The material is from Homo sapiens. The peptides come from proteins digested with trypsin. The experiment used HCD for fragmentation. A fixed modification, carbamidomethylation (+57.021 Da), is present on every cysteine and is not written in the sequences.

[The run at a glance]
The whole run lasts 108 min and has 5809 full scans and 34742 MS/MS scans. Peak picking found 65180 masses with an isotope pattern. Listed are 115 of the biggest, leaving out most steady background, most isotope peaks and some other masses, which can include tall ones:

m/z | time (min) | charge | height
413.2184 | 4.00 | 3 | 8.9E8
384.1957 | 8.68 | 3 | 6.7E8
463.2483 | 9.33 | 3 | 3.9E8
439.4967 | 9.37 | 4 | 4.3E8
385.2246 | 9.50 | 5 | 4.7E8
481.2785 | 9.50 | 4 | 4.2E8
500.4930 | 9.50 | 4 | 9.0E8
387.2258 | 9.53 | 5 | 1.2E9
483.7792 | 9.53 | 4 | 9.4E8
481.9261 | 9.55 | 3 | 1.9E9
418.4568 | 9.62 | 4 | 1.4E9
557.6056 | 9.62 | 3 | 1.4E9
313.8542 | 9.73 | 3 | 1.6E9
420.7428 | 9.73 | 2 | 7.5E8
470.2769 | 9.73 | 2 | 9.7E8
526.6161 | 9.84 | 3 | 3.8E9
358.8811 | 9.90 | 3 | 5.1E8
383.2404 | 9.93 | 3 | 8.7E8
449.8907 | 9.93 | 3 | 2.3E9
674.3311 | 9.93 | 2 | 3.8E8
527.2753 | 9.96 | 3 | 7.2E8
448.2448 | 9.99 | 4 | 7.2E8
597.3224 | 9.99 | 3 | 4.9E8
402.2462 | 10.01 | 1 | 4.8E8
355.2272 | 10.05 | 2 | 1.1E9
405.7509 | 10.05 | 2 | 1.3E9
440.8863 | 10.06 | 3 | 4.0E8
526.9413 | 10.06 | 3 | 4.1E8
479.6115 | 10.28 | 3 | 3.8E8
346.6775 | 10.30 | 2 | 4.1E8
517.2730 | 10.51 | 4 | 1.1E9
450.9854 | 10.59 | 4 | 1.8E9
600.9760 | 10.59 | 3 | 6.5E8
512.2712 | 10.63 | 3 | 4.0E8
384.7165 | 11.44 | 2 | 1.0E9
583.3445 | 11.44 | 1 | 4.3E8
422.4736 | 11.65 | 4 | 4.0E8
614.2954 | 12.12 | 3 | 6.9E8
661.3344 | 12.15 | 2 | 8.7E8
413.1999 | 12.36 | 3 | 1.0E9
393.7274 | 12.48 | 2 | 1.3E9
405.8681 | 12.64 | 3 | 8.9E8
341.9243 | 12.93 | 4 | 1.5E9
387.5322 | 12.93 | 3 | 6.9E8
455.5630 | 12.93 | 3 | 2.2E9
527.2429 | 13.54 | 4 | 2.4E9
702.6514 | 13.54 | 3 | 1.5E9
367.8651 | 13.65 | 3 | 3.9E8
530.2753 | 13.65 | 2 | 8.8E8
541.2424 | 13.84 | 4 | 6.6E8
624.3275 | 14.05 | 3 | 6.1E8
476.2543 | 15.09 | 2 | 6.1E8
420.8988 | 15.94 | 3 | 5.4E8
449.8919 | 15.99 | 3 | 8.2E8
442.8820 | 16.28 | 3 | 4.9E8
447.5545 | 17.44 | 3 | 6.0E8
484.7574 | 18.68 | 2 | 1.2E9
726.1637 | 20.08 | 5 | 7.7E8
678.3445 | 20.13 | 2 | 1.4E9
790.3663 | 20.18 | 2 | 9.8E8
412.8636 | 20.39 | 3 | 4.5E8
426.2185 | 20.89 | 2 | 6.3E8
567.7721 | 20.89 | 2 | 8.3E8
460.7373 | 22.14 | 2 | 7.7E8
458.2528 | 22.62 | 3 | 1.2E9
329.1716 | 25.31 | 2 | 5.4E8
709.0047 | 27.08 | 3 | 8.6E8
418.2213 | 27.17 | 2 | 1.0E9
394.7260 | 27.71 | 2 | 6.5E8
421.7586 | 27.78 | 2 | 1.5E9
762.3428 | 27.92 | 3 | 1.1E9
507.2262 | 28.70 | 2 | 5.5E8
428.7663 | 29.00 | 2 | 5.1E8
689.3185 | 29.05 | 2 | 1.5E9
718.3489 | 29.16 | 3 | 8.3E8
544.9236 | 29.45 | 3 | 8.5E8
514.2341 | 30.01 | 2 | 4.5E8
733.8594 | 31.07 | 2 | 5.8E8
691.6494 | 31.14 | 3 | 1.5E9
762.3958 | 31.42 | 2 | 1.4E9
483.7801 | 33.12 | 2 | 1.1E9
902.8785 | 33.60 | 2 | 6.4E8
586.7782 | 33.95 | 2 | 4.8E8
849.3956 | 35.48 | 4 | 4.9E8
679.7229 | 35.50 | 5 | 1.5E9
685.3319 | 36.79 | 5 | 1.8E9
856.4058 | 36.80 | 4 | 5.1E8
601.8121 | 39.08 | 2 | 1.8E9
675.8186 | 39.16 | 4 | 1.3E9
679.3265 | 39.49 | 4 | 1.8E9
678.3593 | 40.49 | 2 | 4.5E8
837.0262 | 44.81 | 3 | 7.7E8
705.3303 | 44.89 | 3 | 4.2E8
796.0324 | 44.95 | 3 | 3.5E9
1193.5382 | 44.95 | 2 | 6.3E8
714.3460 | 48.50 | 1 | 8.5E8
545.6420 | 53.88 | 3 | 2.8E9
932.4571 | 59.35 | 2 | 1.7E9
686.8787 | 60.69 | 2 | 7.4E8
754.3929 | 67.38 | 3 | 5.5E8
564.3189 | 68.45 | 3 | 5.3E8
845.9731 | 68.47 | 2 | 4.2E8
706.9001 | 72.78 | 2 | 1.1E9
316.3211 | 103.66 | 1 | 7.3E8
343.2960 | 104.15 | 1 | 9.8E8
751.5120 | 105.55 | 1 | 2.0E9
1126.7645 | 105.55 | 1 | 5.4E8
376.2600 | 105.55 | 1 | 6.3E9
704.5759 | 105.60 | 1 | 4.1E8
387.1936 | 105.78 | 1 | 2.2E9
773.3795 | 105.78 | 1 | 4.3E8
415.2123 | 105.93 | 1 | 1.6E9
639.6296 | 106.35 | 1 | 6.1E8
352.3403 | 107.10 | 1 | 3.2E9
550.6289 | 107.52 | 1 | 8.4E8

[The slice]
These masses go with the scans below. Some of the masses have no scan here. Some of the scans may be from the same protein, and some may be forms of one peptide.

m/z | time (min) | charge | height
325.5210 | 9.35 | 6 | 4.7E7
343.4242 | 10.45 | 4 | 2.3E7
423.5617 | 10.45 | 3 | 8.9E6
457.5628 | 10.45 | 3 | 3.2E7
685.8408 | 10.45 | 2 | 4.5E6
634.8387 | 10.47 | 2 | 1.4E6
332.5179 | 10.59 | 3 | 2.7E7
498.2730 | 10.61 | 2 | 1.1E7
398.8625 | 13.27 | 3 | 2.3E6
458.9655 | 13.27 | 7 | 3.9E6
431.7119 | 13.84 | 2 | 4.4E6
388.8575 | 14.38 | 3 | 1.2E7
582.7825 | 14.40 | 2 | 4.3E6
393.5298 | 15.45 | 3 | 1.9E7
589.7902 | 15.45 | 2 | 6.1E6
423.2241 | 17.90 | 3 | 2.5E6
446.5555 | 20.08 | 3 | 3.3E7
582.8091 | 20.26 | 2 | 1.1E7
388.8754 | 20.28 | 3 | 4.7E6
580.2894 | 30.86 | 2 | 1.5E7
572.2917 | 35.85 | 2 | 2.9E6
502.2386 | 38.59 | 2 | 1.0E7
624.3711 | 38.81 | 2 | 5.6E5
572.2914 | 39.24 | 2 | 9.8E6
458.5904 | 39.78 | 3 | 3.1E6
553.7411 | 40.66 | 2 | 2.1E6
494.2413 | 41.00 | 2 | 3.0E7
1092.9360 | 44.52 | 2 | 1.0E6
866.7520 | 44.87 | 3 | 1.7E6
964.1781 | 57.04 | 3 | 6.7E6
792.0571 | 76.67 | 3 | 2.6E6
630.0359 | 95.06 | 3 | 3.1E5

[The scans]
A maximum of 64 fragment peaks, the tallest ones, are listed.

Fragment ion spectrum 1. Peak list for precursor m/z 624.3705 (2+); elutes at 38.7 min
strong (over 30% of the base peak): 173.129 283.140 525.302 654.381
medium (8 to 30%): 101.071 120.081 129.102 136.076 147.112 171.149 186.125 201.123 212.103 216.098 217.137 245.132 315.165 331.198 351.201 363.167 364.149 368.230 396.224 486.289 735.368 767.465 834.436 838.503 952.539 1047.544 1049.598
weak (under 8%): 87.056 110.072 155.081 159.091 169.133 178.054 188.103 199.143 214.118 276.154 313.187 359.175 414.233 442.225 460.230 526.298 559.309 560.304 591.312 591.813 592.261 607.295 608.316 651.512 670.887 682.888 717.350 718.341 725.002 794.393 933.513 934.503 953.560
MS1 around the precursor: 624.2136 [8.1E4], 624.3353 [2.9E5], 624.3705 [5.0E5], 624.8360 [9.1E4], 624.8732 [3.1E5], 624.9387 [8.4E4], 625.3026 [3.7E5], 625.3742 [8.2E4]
Plausible peptides: not identified
Part of the spectrum fits: TVNVVQFEPSK, 2+, precursor 624.34. Ions: y1 at 147.112; b2 at 201.123; b3 at 315.165; y3 at 331.198; b4 at 414.233; y6 at 735.368; y7 at 834.436; y9 at 1047.544

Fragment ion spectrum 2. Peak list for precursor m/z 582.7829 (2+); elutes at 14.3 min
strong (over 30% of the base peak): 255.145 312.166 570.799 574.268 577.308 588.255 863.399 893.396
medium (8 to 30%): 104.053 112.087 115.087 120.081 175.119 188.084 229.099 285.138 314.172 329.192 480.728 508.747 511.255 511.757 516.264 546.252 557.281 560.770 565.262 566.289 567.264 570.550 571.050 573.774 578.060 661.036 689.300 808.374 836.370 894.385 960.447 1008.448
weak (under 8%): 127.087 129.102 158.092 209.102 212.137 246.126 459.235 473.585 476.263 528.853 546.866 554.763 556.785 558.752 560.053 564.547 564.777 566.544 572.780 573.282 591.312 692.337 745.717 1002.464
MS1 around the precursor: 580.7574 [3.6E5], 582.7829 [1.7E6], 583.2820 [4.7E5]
Plausible peptides:
1. MR[Methyl]GNDTFGPR	0.99
Labelled peaks: imm(M) at 104.053; imm(R-17) at 112.087; imm(F) at 120.081; y1-17 at 158.092; y1 at 175.119; y2-17 at 255.145; b2-17 at 285.138; y3-17 at 312.166; y3 at 329.192; y4-17 at 459.235; y4 at 476.263; y9-17^2 at 508.747; p-18^2 at 573.774; p-17^2 at 574.268; y5 at 577.308; b5 at 588.255; b6 at 689.300; y6 at 692.337; a7 at 808.374; b7 at 836.370; y8 at 863.399; b8 at 893.396

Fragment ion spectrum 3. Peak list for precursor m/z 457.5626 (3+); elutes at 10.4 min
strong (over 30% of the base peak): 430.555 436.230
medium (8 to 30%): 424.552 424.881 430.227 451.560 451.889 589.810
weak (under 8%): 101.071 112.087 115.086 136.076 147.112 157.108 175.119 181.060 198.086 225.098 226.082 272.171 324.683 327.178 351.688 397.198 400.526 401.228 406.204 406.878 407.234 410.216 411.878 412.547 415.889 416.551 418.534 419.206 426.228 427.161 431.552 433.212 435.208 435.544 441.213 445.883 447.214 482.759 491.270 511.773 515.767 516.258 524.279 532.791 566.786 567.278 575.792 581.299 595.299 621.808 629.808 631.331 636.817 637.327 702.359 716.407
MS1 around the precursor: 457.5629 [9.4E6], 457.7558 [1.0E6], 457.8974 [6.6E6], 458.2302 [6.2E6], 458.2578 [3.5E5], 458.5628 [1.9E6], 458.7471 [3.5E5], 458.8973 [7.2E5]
Plausible peptides:
1. QNM[Oxidation]YR[Methyl]GYRPR	0.95
Labelled peaks: a1 at 101.071; imm(R-17) at 112.087; imm(Y) at 136.076; y1-18 at 157.108; y1 at 175.119; b2-18 at 225.098; b2-17 at 226.082; y2 at 272.171; y5^2 at 324.683; y6-17^2 at 401.228; p-64^3 at 436.230; p-18^3 at 451.560; p-17^3 at 451.889; y7-17^2 at 482.759; y7^2 at 491.270; y9-64^2 at 589.810; y9^2 at 621.808; y5-17 at 631.331

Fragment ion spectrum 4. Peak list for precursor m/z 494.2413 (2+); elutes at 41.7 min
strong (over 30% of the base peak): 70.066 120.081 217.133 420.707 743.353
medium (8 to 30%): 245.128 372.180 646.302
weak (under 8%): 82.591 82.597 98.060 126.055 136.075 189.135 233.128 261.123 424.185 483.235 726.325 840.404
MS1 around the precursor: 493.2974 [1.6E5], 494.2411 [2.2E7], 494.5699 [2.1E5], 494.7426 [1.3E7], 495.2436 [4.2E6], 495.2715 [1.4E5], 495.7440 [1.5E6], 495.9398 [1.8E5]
Plausible peptides:
1. FPPYYMR[Methyl]	0.99
Labelled peaks: imm(P) at 70.066; imm(F) at 120.081; imm(Y) at 136.075; y1 at 189.135; a2 at 217.133; int(PY-28) at 233.128; b2 at 245.128; int(PY) at 261.123; y5^2 at 372.180; y6^2 at 420.707; int(PYY) at 424.185; y3 at 483.235; y4 at 646.302; y5-17 at 726.325; y5 at 743.353; y6 at 840.404

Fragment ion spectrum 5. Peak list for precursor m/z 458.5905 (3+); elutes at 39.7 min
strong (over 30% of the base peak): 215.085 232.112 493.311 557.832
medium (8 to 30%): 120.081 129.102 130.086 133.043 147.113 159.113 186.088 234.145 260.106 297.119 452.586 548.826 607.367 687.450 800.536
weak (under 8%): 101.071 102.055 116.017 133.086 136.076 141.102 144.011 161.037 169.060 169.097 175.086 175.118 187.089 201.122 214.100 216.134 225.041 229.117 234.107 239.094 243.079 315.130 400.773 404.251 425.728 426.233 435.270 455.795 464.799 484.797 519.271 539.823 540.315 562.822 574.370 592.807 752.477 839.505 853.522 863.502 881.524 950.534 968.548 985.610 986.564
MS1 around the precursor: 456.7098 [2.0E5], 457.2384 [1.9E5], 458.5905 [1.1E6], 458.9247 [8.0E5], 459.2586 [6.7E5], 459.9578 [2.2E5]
Plausible peptides:
1. CVEGQLLR[Methyl]GLSK	0.99
Labelled peaks: imm(Q) at 101.071; imm(E) at 102.055; y1-18 at 129.102; y1-17 at 130.086; a1 at 133.043; y1 at 147.113; int(GQ) at 186.088; int(LS) at 201.122; y2-18 at 216.134; int(VE) at 229.117; a2 at 232.112; y2 at 234.145; b2 at 260.106; int(EGQ-18) at 297.119; int(EGQ) at 315.130; y7^2 at 400.773; y4 at 404.251; p-18^3 at 452.586; y8-18^2 at 455.795; y8^2 at 464.799; y9-17^2 at 484.797; y9^2 at 493.311; y10-18^2 at 548.826; y10^2 at 557.832; y5 at 574.370; y11^2 at 607.367; y6 at 687.450; y7 at 800.536; y9 at 985.610

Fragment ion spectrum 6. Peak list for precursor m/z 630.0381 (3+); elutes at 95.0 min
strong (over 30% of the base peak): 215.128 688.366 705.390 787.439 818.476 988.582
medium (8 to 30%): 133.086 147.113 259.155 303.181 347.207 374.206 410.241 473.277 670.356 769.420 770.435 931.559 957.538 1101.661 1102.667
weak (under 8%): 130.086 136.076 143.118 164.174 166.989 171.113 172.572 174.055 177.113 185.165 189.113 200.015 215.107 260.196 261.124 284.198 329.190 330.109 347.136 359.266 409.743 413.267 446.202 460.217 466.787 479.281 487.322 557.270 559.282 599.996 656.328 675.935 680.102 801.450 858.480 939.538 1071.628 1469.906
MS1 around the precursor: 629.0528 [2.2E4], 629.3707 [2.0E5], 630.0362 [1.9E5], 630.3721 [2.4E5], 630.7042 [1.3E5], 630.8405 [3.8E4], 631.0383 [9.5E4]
Plausible peptides:
1. EGKPYLVLGLLW[Dioxidation]QVIK	0.90
Labelled peaks: y1-17 at 130.086; imm(Y) at 136.076; int(LG-28) at 143.118; y1 at 147.113; int(LG) at 171.113; y2 at 260.196; int(PY) at 261.124; int(LGL) at 284.198; int(W[Dioxidation]Q) at 347.136; y3 at 359.266; int(PYL) at 374.206; y6^2 at 409.743; int(W[Dioxidation]QV) at 446.202; int(LW[Dioxidation]Q) at 460.217; int(PYLV) at 473.277; b9^2 at 479.281; y4 at 487.322; b5-18 at 557.270; b6-18 at 670.356; b6 at 688.366; y5 at 705.390; b7-18 at 769.420; b7 at 787.439; y6-17 at 801.450; y6 at 818.476; y7 at 931.559; b9-18 at 939.538; b9 at 957.538; y8 at 988.582; y9 at 1101.661

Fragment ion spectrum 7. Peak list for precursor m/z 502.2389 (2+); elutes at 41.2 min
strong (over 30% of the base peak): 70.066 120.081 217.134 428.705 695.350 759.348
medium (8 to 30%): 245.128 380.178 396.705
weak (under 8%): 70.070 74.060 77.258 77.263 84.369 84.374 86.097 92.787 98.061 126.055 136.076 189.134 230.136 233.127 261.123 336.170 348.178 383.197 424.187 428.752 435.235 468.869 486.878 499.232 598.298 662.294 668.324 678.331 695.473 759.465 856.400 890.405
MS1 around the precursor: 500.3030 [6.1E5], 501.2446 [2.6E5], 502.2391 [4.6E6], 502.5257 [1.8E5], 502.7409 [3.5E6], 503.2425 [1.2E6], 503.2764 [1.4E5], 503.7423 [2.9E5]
Against scan 4, the neutral mass is about 16.00 Da heavier. Recurring here: that scan's b2 and y1. Shifted by that mass, divided by the ion's charge: that scan's y3 to 499.232, y4 to 662.294, y5 to 759.348, y5^2 to 380.178, y6 to 856.400.
Plausible peptides:
1. FPPYYM[Oxidation]R[Methyl]	0.99
Labelled peaks: imm(P) at 70.066; imm(F) at 120.081; imm(Y) at 136.076; y1 at 189.134; a2 at 217.134; int(PY-28) at 233.127; b2 at 245.128; int(PY) at 261.123; y2 at 336.170; y5-64^2 at 348.178; y5^2 at 380.178; y6-64^2 at 396.705; int(PYY) at 424.187; y6^2 at 428.705; y3-64 at 435.235; y3 at 499.232; y4-64 at 598.298; y4 at 662.294; y5-64 at 695.350; y5 at 759.348; y6 at 856.400

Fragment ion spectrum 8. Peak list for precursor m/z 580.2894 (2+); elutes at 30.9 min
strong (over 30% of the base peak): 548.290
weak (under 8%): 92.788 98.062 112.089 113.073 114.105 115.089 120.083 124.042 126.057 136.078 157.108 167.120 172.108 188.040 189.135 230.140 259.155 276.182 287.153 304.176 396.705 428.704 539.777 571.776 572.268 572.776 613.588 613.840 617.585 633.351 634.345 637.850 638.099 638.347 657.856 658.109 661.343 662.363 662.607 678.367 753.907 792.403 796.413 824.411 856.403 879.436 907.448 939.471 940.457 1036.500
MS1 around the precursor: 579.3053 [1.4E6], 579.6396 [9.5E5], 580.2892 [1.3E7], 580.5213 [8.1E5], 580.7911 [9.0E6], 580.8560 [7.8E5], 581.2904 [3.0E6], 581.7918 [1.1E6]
Compared with scan 7, this peptide measures about 156.10 Da heavier. The peaks in common include scan 7's y1, y6 and y6^2.
Plausible peptides:
1. RFPPYYM[Oxidation]R[Methyl]	0.90
Labelled peaks: imm(F) at 120.083; imm(Y) at 136.078; y1-17 at 172.108; y1 at 189.135; a2 at 276.182; b2-17 at 287.153; b2 at 304.176; y6-64^2 at 396.705; y6^2 at 428.704; p-64^2 at 548.290; p-17^2 at 571.776; a5 at 633.351; b5 at 661.343; y6-64 at 792.403; a6 at 796.413; b6 at 824.411; y6 at 856.403; b7-64 at 907.448; y7-64 at 939.471

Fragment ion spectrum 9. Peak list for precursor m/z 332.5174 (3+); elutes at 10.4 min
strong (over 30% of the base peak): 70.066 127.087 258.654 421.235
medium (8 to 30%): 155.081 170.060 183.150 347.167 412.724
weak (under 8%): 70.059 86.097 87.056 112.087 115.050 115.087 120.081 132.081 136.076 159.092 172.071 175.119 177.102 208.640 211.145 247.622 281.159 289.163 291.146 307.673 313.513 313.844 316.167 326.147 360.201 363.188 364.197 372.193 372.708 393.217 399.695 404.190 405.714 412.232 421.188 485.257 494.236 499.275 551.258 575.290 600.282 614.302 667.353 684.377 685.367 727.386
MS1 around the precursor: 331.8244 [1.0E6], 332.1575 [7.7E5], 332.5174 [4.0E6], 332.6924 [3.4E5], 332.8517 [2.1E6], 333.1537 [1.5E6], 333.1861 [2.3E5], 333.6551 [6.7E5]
Plausible peptides:
1. GPPLDGR[Methyl]GGR	0.99
Labelled peaks: imm(P) at 70.066; imm(L/I) at 86.097; int(GG-28) at 87.056; imm(R-17) at 112.087; int(GG) at 115.050; a2 at 127.087; b2 at 155.081; y1 at 175.119; int(PL-28) at 183.150; int(PL) at 211.145; y5^2 at 258.654; y8^3 at 281.159; y3 at 289.163; y9^3 at 313.513; y6^2 at 316.167; y7-17^2 at 364.197; y7^2 at 372.708; y8-18^2 at 412.232; y8-17^2 at 412.724; y8^2 at 421.235; y5-17 at 499.275; y6-17 at 614.302; y7-17 at 727.386

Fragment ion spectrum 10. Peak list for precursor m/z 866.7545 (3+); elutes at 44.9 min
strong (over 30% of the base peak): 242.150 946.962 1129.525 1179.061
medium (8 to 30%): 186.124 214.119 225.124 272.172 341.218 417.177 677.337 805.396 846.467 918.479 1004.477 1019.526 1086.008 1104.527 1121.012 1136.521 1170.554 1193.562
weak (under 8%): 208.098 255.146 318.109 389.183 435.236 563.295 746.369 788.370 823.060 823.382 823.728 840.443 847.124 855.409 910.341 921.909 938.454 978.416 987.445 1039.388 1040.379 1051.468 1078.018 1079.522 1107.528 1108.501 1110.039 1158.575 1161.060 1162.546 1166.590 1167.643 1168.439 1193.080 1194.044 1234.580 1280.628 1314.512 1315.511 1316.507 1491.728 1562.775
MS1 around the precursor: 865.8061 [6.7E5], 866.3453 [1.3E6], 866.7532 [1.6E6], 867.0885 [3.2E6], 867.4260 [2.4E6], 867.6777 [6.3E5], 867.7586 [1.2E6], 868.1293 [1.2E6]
Plausible peptides:
1. LQVSYDCR[Methyl]APNNFTIQNQYPR	0.99
Labelled peaks: b2-17 at 225.124; b2 at 242.150; y2-17 at 255.146; y2 at 272.172; b3 at 341.218; int(QYP) at 389.183; y3 at 435.236; y4 at 563.295; y5 at 677.337; y12^2 at 746.369; y6-17 at 788.370; y6 at 805.396; y7 at 918.479; y15-17^2 at 938.454; y15^2 at 946.962; y16^2 at 1004.477; y8 at 1019.526; y17^2 at 1086.008; b9 at 1107.528; y18-17^2 at 1121.012; y18^2 at 1129.525; y9 at 1166.590; y19-17^2 at 1170.554; y19^2 at 1179.061; y20-17^2 at 1234.580; y10 at 1280.628; y12 at 1491.728; y13 at 1562.775

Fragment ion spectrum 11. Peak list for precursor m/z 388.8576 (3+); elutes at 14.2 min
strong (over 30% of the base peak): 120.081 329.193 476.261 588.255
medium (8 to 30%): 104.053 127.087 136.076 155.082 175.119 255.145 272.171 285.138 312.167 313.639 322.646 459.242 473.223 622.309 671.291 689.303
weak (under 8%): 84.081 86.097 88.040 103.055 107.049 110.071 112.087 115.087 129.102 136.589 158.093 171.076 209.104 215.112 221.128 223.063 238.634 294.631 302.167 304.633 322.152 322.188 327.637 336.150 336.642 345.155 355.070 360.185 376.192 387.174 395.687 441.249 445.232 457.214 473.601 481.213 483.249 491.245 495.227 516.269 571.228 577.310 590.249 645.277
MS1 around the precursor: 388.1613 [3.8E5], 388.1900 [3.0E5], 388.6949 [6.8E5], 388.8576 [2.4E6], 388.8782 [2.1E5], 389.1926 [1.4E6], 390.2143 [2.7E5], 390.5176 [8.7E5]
Same neutral mass as scan 2, at another charge and at about the same time. Shared peaks include scan 2's b5, b6, y1, y3, y4 and y5.
Plausible peptides:
1. MR[Methyl]GNDTFGPR	0.99
Labelled peaks: imm(D) at 88.040; imm(M) at 104.053; imm(R-17) at 112.087; imm(F) at 120.081; int(GP-28) at 127.087; y2^2 at 136.589; int(GP) at 155.082; y1-17 at 158.093; y1 at 175.119; y4^2 at 238.634; y2-17 at 255.145; y2 at 272.171; b2-17 at 285.138; b5^2 at 294.631; b2 at 302.167; y3-17 at 312.167; y3 at 329.193; b6-18^2 at 336.150; b6-17^2 at 336.642; b6^2 at 345.155; int(R[Methyl]GND) at 457.214; y4 at 476.261; b5-17 at 571.228; y5 at 577.310; b5 at 588.255; b6-18 at 671.291; b6 at 689.303

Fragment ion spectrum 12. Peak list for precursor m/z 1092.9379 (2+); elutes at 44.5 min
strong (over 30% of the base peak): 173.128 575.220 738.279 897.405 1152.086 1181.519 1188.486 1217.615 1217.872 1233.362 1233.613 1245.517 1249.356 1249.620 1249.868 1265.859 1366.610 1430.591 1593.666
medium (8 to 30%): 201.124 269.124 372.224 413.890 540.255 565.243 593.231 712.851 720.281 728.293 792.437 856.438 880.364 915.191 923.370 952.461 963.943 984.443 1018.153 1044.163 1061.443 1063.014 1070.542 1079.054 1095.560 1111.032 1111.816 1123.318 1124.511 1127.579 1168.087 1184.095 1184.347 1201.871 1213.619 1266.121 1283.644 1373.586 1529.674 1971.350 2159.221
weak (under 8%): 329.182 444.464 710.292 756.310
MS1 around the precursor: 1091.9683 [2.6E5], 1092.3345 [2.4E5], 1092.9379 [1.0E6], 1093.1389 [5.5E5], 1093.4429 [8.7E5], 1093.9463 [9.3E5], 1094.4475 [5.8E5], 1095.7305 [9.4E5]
Plausible peptides: no confident match

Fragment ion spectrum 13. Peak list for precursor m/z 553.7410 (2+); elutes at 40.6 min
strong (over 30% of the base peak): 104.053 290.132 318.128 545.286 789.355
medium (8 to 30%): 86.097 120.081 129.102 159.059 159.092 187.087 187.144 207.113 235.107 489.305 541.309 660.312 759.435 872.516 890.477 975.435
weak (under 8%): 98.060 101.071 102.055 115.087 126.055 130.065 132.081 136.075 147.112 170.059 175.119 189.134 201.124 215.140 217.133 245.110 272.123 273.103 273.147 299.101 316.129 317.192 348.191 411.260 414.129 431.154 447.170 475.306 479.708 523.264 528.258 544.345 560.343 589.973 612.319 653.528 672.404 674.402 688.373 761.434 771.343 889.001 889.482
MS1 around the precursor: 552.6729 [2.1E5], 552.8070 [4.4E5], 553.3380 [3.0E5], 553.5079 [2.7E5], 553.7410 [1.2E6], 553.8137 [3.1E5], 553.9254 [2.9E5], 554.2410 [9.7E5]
Plausible peptides:
1. MWEDPMGAR[Methyl]	0.99
Labelled peaks: imm(E) at 102.055; imm(M) at 104.053; imm(W) at 159.092; y1 at 189.134; y5^2 at 273.147; a2 at 290.132; int(WE) at 316.129; y3 at 317.192; b2 at 318.128; int(WED) at 431.154; b3 at 447.170; y8-17^2 at 479.708; y5-17 at 528.258; y5 at 545.286; y6 at 660.312; y7-18 at 771.343; y7 at 789.355; y8 at 975.435
Probably mixed in: SFLSQGQVLK, 2+, precursor 553.81. Ions: y1 at 147.112; b2 at 235.107; b3 at 348.191; y5 at 544.345; y6 at 672.404; y7 at 759.435; y8 at 872.516

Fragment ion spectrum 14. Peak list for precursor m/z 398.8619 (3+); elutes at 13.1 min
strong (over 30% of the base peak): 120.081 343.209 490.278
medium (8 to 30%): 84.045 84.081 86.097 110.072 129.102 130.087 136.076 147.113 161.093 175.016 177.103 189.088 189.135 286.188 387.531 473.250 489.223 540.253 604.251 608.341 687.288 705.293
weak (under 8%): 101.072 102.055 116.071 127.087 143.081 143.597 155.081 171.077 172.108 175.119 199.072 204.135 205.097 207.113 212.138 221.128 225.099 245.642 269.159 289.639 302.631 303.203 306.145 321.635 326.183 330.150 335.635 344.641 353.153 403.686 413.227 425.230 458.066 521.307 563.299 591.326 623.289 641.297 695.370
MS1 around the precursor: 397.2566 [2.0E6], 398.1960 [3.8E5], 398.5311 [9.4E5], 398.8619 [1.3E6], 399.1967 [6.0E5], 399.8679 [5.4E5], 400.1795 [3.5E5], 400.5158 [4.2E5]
Plausible peptides:
1. M[Oxidation]R[Methyl]GNDTFGPR[Methyl]	0.85
Labelled peaks: imm(F) at 120.081; int(GP-28) at 127.087; y2^2 at 143.597; int(GP) at 155.081; y3^2 at 172.108; int(FG-28) at 177.103; y1 at 189.135; int(FG) at 205.097; y4^2 at 245.642; y2-17 at 269.159; y2 at 286.188; b5^2 at 302.631; int(TFG) at 306.145; y3-17 at 326.183; y3 at 343.209; b6-17^2 at 344.641; b6^2 at 353.153; y4-17 at 473.250; b4 at 489.223; y4 at 490.278; b5-64 at 540.253; y5 at 591.326; b5 at 604.251; b6-64 at 641.297; b6-18 at 687.288; b6 at 705.293

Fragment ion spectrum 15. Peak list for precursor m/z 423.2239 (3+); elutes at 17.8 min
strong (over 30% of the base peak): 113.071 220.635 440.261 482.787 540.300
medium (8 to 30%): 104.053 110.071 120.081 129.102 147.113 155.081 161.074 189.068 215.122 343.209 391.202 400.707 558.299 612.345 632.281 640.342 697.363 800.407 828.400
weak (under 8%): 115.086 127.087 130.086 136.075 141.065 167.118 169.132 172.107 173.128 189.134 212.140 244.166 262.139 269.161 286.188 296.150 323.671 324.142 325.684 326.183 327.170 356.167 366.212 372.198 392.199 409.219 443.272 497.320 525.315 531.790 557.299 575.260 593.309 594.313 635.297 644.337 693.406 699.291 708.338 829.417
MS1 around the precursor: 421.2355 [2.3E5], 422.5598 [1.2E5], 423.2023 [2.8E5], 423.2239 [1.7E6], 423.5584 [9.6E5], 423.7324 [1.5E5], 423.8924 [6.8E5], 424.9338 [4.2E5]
Plausible peptides:
1. GMDTR[Methyl]GPVPGPR[Methyl]	0.90
Labelled peaks: imm(M) at 104.053; int(GP-28) at 127.087; int(GP) at 155.081; a2 at 161.074; y3^2 at 172.107; b2 at 189.068; y1 at 189.134; y4^2 at 220.635; y2-17 at 269.161; y2 at 286.188; y3-17 at 326.183; y3 at 343.209; b7-18^2 at 356.167; y4 at 440.261; y9^2 at 482.787; y10-17^2 at 531.790; y10^2 at 540.300; b5 at 575.260; b6 at 632.281; y7 at 693.406; a8 at 800.407; b8 at 828.400

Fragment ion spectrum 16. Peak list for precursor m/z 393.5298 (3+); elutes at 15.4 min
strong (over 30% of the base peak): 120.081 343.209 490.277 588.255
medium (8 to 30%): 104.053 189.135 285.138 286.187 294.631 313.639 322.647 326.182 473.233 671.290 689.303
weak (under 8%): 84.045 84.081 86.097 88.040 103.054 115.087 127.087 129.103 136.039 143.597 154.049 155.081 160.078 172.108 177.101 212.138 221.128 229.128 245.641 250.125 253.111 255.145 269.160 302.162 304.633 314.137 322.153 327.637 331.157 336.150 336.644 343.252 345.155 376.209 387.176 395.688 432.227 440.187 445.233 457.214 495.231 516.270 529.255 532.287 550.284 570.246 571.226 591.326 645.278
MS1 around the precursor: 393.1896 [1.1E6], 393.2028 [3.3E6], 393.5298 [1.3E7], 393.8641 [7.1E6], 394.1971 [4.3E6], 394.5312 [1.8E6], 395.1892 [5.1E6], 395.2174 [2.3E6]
Relative to scan 2, this peptide measures about 14.02 Da heavier. Recurring here: scan 2's b5 and b6. Shifted by that mass: scan 2's y1 to 189.135, y3 to 343.209, y4 to 490.277, y5 to 591.326.
Plausible peptides:
1. MR[Methyl]GNDTFGPR[Methyl]	0.90
Labelled peaks: imm(D) at 88.040; imm(M) at 104.053; imm(F) at 120.081; int(GP-28) at 127.087; y2^2 at 143.597; int(GP) at 155.081; y3^2 at 172.108; y1 at 189.135; y4^2 at 245.641; y2-17 at 269.160; b2-17 at 285.138; y2 at 286.187; b5^2 at 294.631; b2 at 302.162; y3-17 at 326.182; b6-18^2 at 336.150; b6-17^2 at 336.644; y3 at 343.209; b6^2 at 345.155; a4 at 445.233; int(R[Methyl]GND) at 457.214; b4 at 473.233; y4 at 490.277; b5-18 at 570.246; b5-17 at 571.226; b5 at 588.255; y5 at 591.326; b6-18 at 671.290; b6 at 689.303

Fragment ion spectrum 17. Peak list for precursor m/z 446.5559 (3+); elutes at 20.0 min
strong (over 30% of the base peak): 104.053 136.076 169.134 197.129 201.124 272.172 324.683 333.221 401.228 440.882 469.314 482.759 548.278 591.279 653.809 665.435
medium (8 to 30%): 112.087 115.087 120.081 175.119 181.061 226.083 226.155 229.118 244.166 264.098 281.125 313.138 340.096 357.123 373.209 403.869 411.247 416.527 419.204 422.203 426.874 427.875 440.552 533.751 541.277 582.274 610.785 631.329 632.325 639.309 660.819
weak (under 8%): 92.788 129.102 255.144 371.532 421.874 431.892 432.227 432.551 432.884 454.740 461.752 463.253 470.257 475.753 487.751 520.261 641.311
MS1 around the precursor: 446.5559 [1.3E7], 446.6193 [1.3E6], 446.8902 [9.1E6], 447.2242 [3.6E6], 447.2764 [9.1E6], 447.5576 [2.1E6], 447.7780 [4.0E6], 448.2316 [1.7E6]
Relative to scan 3, this peptide measures about 33.02 Da lighter. The peaks in common include that scan's y1, y2 and y5^2.
Plausible peptides:
1. [Gln->pyro-Glu]-QNMYR[Methyl]GYRPR	0.98
Labelled peaks: imm(M) at 104.053; imm(R-17) at 112.087; imm(Y) at 136.076; y1 at 175.119; b2 at 226.083; y2-17 at 255.144; y2 at 272.172; y5^2 at 324.683; b3-17 at 340.096; b3 at 357.123; y8^3 at 371.532; y6-17^2 at 401.228; y3-17 at 411.247; p-18^3 at 440.552; p-17^3 at 440.882; y7-17^2 at 482.759; b8^2 at 533.751; y8-17^2 at 548.278; b9^2 at 582.274; y5-17 at 631.329

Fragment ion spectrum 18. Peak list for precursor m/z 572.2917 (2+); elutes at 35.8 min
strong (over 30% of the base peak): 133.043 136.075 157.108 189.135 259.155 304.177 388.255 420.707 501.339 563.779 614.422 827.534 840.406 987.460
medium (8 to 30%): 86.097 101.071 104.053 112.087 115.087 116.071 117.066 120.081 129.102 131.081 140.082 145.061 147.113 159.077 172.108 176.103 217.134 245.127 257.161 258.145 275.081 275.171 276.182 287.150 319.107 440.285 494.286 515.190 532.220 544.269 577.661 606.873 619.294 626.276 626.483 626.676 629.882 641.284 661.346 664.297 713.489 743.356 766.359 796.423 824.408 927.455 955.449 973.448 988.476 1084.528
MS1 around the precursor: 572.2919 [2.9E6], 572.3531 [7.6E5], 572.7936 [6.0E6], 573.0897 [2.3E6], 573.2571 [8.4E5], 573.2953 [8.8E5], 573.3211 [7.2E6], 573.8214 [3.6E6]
Compared with scan 8, the neutral mass is about 16.00 Da lighter. Recurring here: scan 8's b2, b5, b6 and y1. Shifted by that mass, divided by the ion's charge: scan 8's y6 to 840.406, y6^2 to 420.707.
Plausible peptides:
1. RFPPYYMR[Methyl]	0.99
Labelled peaks: imm(M) at 104.053; imm(R-17) at 112.087; imm(F) at 120.081; imm(Y) at 136.075; y1-17 at 172.108; y1 at 189.135; int(FP-28) at 217.134; int(FP) at 245.127; a2 at 276.182; b2-17 at 287.150; b2 at 304.177; y6^2 at 420.707; p-17^2 at 563.779; b5 at 661.346; y5 at 743.356; b6 at 824.408; y6 at 840.406; a7 at 927.455; b7 at 955.449

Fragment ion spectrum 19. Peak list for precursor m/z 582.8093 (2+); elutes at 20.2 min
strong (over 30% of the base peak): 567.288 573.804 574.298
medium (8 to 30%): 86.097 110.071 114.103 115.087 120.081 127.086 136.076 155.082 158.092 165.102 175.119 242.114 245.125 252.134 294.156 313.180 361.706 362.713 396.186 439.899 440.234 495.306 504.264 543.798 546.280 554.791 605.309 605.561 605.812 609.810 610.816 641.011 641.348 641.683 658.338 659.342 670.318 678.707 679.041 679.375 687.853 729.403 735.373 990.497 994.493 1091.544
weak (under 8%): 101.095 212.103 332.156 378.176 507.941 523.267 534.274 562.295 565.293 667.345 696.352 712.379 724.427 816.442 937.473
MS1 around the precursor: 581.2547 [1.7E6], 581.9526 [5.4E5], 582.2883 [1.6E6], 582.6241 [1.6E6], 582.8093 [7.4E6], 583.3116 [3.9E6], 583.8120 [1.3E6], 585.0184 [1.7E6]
Plausible peptides:
1. R[Methyl]GGPISFSSSR	0.99
Labelled peaks: imm(L/I) at 86.097; imm(F) at 120.081; y1-17 at 158.092; y1 at 175.119; int(GGP) at 212.103; y2-17 at 245.125; y3-17 at 332.156; b5 at 495.306; p-18^2 at 573.804; p-17^2 at 574.298; y6 at 670.318; b7-17 at 712.379; b7 at 729.403; b8 at 816.442; y9 at 937.473; b10 at 990.497; y10 at 994.493

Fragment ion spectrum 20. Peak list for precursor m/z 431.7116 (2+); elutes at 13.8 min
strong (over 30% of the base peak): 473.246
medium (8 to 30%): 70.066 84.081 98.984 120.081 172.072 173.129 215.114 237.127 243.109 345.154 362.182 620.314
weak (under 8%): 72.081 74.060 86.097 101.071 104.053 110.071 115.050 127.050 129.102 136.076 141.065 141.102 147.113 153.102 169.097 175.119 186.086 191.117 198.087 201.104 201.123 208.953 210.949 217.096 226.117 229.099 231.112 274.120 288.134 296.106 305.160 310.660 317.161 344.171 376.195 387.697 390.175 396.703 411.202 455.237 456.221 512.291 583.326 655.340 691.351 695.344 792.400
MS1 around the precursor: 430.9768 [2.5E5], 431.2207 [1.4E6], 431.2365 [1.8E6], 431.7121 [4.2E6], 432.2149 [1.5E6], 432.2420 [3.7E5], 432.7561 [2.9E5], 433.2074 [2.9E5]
Plausible peptides:
1. GGGAFPGGSR	0.99
Labelled peaks: imm(P) at 70.066; b2 at 115.050; imm(F) at 120.081; b3 at 172.072; y1 at 175.119; int(GGA) at 186.086; a4 at 215.114; y5^2 at 237.127; b4 at 243.109; y6^2 at 310.660; a5 at 362.182; y4 at 376.195; b5 at 390.175; y5-18 at 455.237; y5-17 at 456.221; y5 at 473.246; y6 at 620.314; y7 at 691.351

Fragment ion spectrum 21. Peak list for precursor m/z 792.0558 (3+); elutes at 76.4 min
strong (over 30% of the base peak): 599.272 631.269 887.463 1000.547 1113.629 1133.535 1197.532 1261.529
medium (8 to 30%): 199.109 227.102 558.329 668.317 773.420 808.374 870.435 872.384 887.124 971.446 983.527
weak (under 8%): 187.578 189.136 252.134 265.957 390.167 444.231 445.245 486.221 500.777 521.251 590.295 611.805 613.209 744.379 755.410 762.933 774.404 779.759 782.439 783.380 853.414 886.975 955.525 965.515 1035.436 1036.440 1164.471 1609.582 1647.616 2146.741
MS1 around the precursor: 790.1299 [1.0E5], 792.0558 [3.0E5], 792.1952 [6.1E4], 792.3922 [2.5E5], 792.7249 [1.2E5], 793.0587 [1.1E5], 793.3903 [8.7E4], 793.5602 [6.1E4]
Plausible peptides:
1. LPSLFSQNIIPEYGM[Oxidation]FQGM[Oxidation]R[Methyl]	0.98
Labelled peaks: y1 at 189.136; int(PE-28) at 199.109; int(PE) at 227.102; int(PEY) at 390.167; int(PSLF) at 445.245; y4 at 521.251; b5 at 558.329; y10-64^2 at 599.272; y10^2 at 631.269; y5 at 668.317; b7-18 at 755.410; b7 at 773.420; y7-64 at 808.374; b8-17 at 870.435; y7 at 872.384; b8 at 887.463; y8-64 at 971.446; b9-17 at 983.527; b9 at 1000.547; y8 at 1035.436; y8 M+1 at 1036.440; b10 at 1113.629; y9 at 1164.471; y10-64 at 1197.532; y10 at 1261.529

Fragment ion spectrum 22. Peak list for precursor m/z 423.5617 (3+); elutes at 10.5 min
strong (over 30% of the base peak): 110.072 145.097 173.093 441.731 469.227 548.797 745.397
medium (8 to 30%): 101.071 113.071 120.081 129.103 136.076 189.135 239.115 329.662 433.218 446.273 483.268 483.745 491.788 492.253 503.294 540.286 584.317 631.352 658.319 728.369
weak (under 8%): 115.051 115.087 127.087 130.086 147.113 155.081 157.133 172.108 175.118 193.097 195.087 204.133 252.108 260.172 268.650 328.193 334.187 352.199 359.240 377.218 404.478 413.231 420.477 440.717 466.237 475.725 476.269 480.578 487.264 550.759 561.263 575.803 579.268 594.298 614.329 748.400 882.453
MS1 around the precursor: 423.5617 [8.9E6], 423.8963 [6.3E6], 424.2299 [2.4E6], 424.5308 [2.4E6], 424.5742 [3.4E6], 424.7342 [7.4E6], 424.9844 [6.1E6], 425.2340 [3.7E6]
Plausible peptides:
1. TALTHNQGSVAR[Methyl]	0.99
Labelled peaks: imm(Q) at 101.071; imm(H) at 110.072; a2 at 145.097; b2-18 at 155.081; y1-17 at 172.108; b2 at 173.093; y1 at 189.135; int(TH) at 239.115; int(HN) at 252.108; y2 at 260.172; int(LTH-18) at 334.187; int(LTH) at 352.199; y3 at 359.240; y8-17^2 at 433.218; y8^2 at 441.731; y4 at 446.273; y9-17^2 at 483.745; y9^2 at 492.253; y5 at 503.294; y10-17^2 at 540.286; y10^2 at 548.797; y11-17^2 at 575.803; y11^2 at 584.317; y6-17 at 614.329; y6 at 631.352; y7-17 at 728.369; y7 at 745.397; y8 at 882.453

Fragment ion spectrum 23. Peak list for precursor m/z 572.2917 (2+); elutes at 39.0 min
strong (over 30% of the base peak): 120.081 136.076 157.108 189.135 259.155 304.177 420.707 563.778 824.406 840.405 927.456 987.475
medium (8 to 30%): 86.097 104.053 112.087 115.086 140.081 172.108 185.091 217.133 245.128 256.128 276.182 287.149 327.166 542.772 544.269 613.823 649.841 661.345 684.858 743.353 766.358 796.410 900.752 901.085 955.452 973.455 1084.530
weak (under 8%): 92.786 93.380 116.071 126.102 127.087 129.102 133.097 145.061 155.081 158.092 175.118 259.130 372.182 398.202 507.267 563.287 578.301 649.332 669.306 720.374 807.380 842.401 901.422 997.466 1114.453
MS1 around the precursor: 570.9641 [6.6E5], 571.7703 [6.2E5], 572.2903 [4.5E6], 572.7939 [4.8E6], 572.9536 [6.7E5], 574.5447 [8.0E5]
Same precursor as scan 18, but 3 min later. Recurring here: scan 18's b2, b5, b6, b7, y1, y5, y6 and y6^2.
Plausible peptides:
1. RFPPYYMR[Methyl]	0.99
Labelled peaks: imm(M) at 104.053; imm(R-17) at 112.087; imm(F) at 120.081; imm(Y) at 136.076; y1-17 at 172.108; y1 at 189.135; int(FP-28) at 217.133; int(FP) at 245.128; a2 at 276.182; b2-17 at 287.149; b2 at 304.177; y5^2 at 372.182; y6^2 at 420.707; p-18^2 at 563.287; p-17^2 at 563.778; b5 at 661.345; y5 at 743.353; a6 at 796.410; b6-17 at 807.380; b6 at 824.406; y6 at 840.405; a7 at 927.456; b7 at 955.452; y7 at 987.475

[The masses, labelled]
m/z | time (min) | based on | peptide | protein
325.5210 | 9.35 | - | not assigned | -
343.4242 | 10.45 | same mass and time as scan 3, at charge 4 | QNM[Oxidation]YR[Methyl]GYRPR | YBX1
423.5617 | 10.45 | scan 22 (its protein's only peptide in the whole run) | TALTHNQGSVAR[Methyl] | TESK1 (rests on one peptide)
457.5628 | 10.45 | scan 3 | QNM[Oxidation]YR[Methyl]GYRPR | YBX1
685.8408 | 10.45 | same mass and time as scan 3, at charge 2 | QNM[Oxidation]YR[Methyl]GYRPR | YBX1
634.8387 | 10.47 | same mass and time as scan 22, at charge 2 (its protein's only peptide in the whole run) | TALTHNQGSVAR[Methyl] | TESK1 (rests on one peptide)
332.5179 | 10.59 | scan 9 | GPPLDGR[Methyl]GGR | CSTF2
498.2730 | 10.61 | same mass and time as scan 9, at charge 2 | GPPLDGR[Methyl]GGR | CSTF2
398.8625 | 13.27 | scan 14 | M[Oxidation]R[Methyl]GNDTFGPR[Methyl] | AKAP8L
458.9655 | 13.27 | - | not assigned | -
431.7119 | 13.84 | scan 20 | GGGAFPGGSR | AKAP8L
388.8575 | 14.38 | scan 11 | MR[Methyl]GNDTFGPR | AKAP8L
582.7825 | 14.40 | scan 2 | MR[Methyl]GNDTFGPR | AKAP8L
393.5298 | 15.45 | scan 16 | MR[Methyl]GNDTFGPR[Methyl] | AKAP8L
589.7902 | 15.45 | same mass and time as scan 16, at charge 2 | MR[Methyl]GNDTFGPR[Methyl] | AKAP8L
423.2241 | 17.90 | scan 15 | GMDTR[Methyl]GPVPGPR[Methyl] | CSTF2
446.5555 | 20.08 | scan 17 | [Gln->pyro-Glu]-QNMYR[Methyl]GYRPR | YBX1
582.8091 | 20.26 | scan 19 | R[Methyl]GGPISFSSSR | MYH10
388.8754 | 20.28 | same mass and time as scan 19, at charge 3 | R[Methyl]GGPISFSSSR | MYH10
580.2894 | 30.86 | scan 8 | RFPPYYM[Oxidation]R[Methyl] | YBX1
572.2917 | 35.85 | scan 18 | RFPPYYMR[Methyl] | YBX1
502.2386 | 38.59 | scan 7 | FPPYYM[Oxidation]R[Methyl] | YBX1
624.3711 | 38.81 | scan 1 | not assigned | -
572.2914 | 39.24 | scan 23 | RFPPYYMR[Methyl] | YBX1
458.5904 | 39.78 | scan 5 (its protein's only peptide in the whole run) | CVEGQLLR[Methyl]GLSK | PUS7 (rests on one peptide)
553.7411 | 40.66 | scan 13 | MWEDPMGAR[Methyl] | AKAP8L
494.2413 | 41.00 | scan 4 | FPPYYMR[Methyl] | YBX1
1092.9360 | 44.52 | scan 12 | not assigned | -
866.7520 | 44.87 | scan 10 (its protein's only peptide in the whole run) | LQVSYDCR[Methyl]APNNFTIQNQYPR | PEG10 (rests on one peptide)
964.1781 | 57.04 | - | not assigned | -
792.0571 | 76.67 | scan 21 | LPSLFSQNIIPEYGM[Oxidation]FQGM[Oxidation]R[Methyl] | AKAP8L
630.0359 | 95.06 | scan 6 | EGKPYLVLGLLW[Dioxidation]QVIK | LCP1

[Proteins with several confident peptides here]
- Scans 2, 11, 13, 14, 16, 20 and 21: 4 peptides of A-kinase anchor protein 8-like (AKAP8L, Q9ULX6). These scans cover residues 170-179, 200-208 and 218-247 of its 646 residues.
- Scans 3, 4, 7, 8, 17, 18 and 23: 3 peptides of Y-box-binding protein 1 (YBX1, P67809). These scans cover residues 192-199 and 235-244 of its 324 residues.
- Scans 9 and 15: 2 peptides of Cleavage stimulation factor subunit 2 (CSTF2, P33240). These scans cover residues 396-405 and 464-475 of its 577 residues.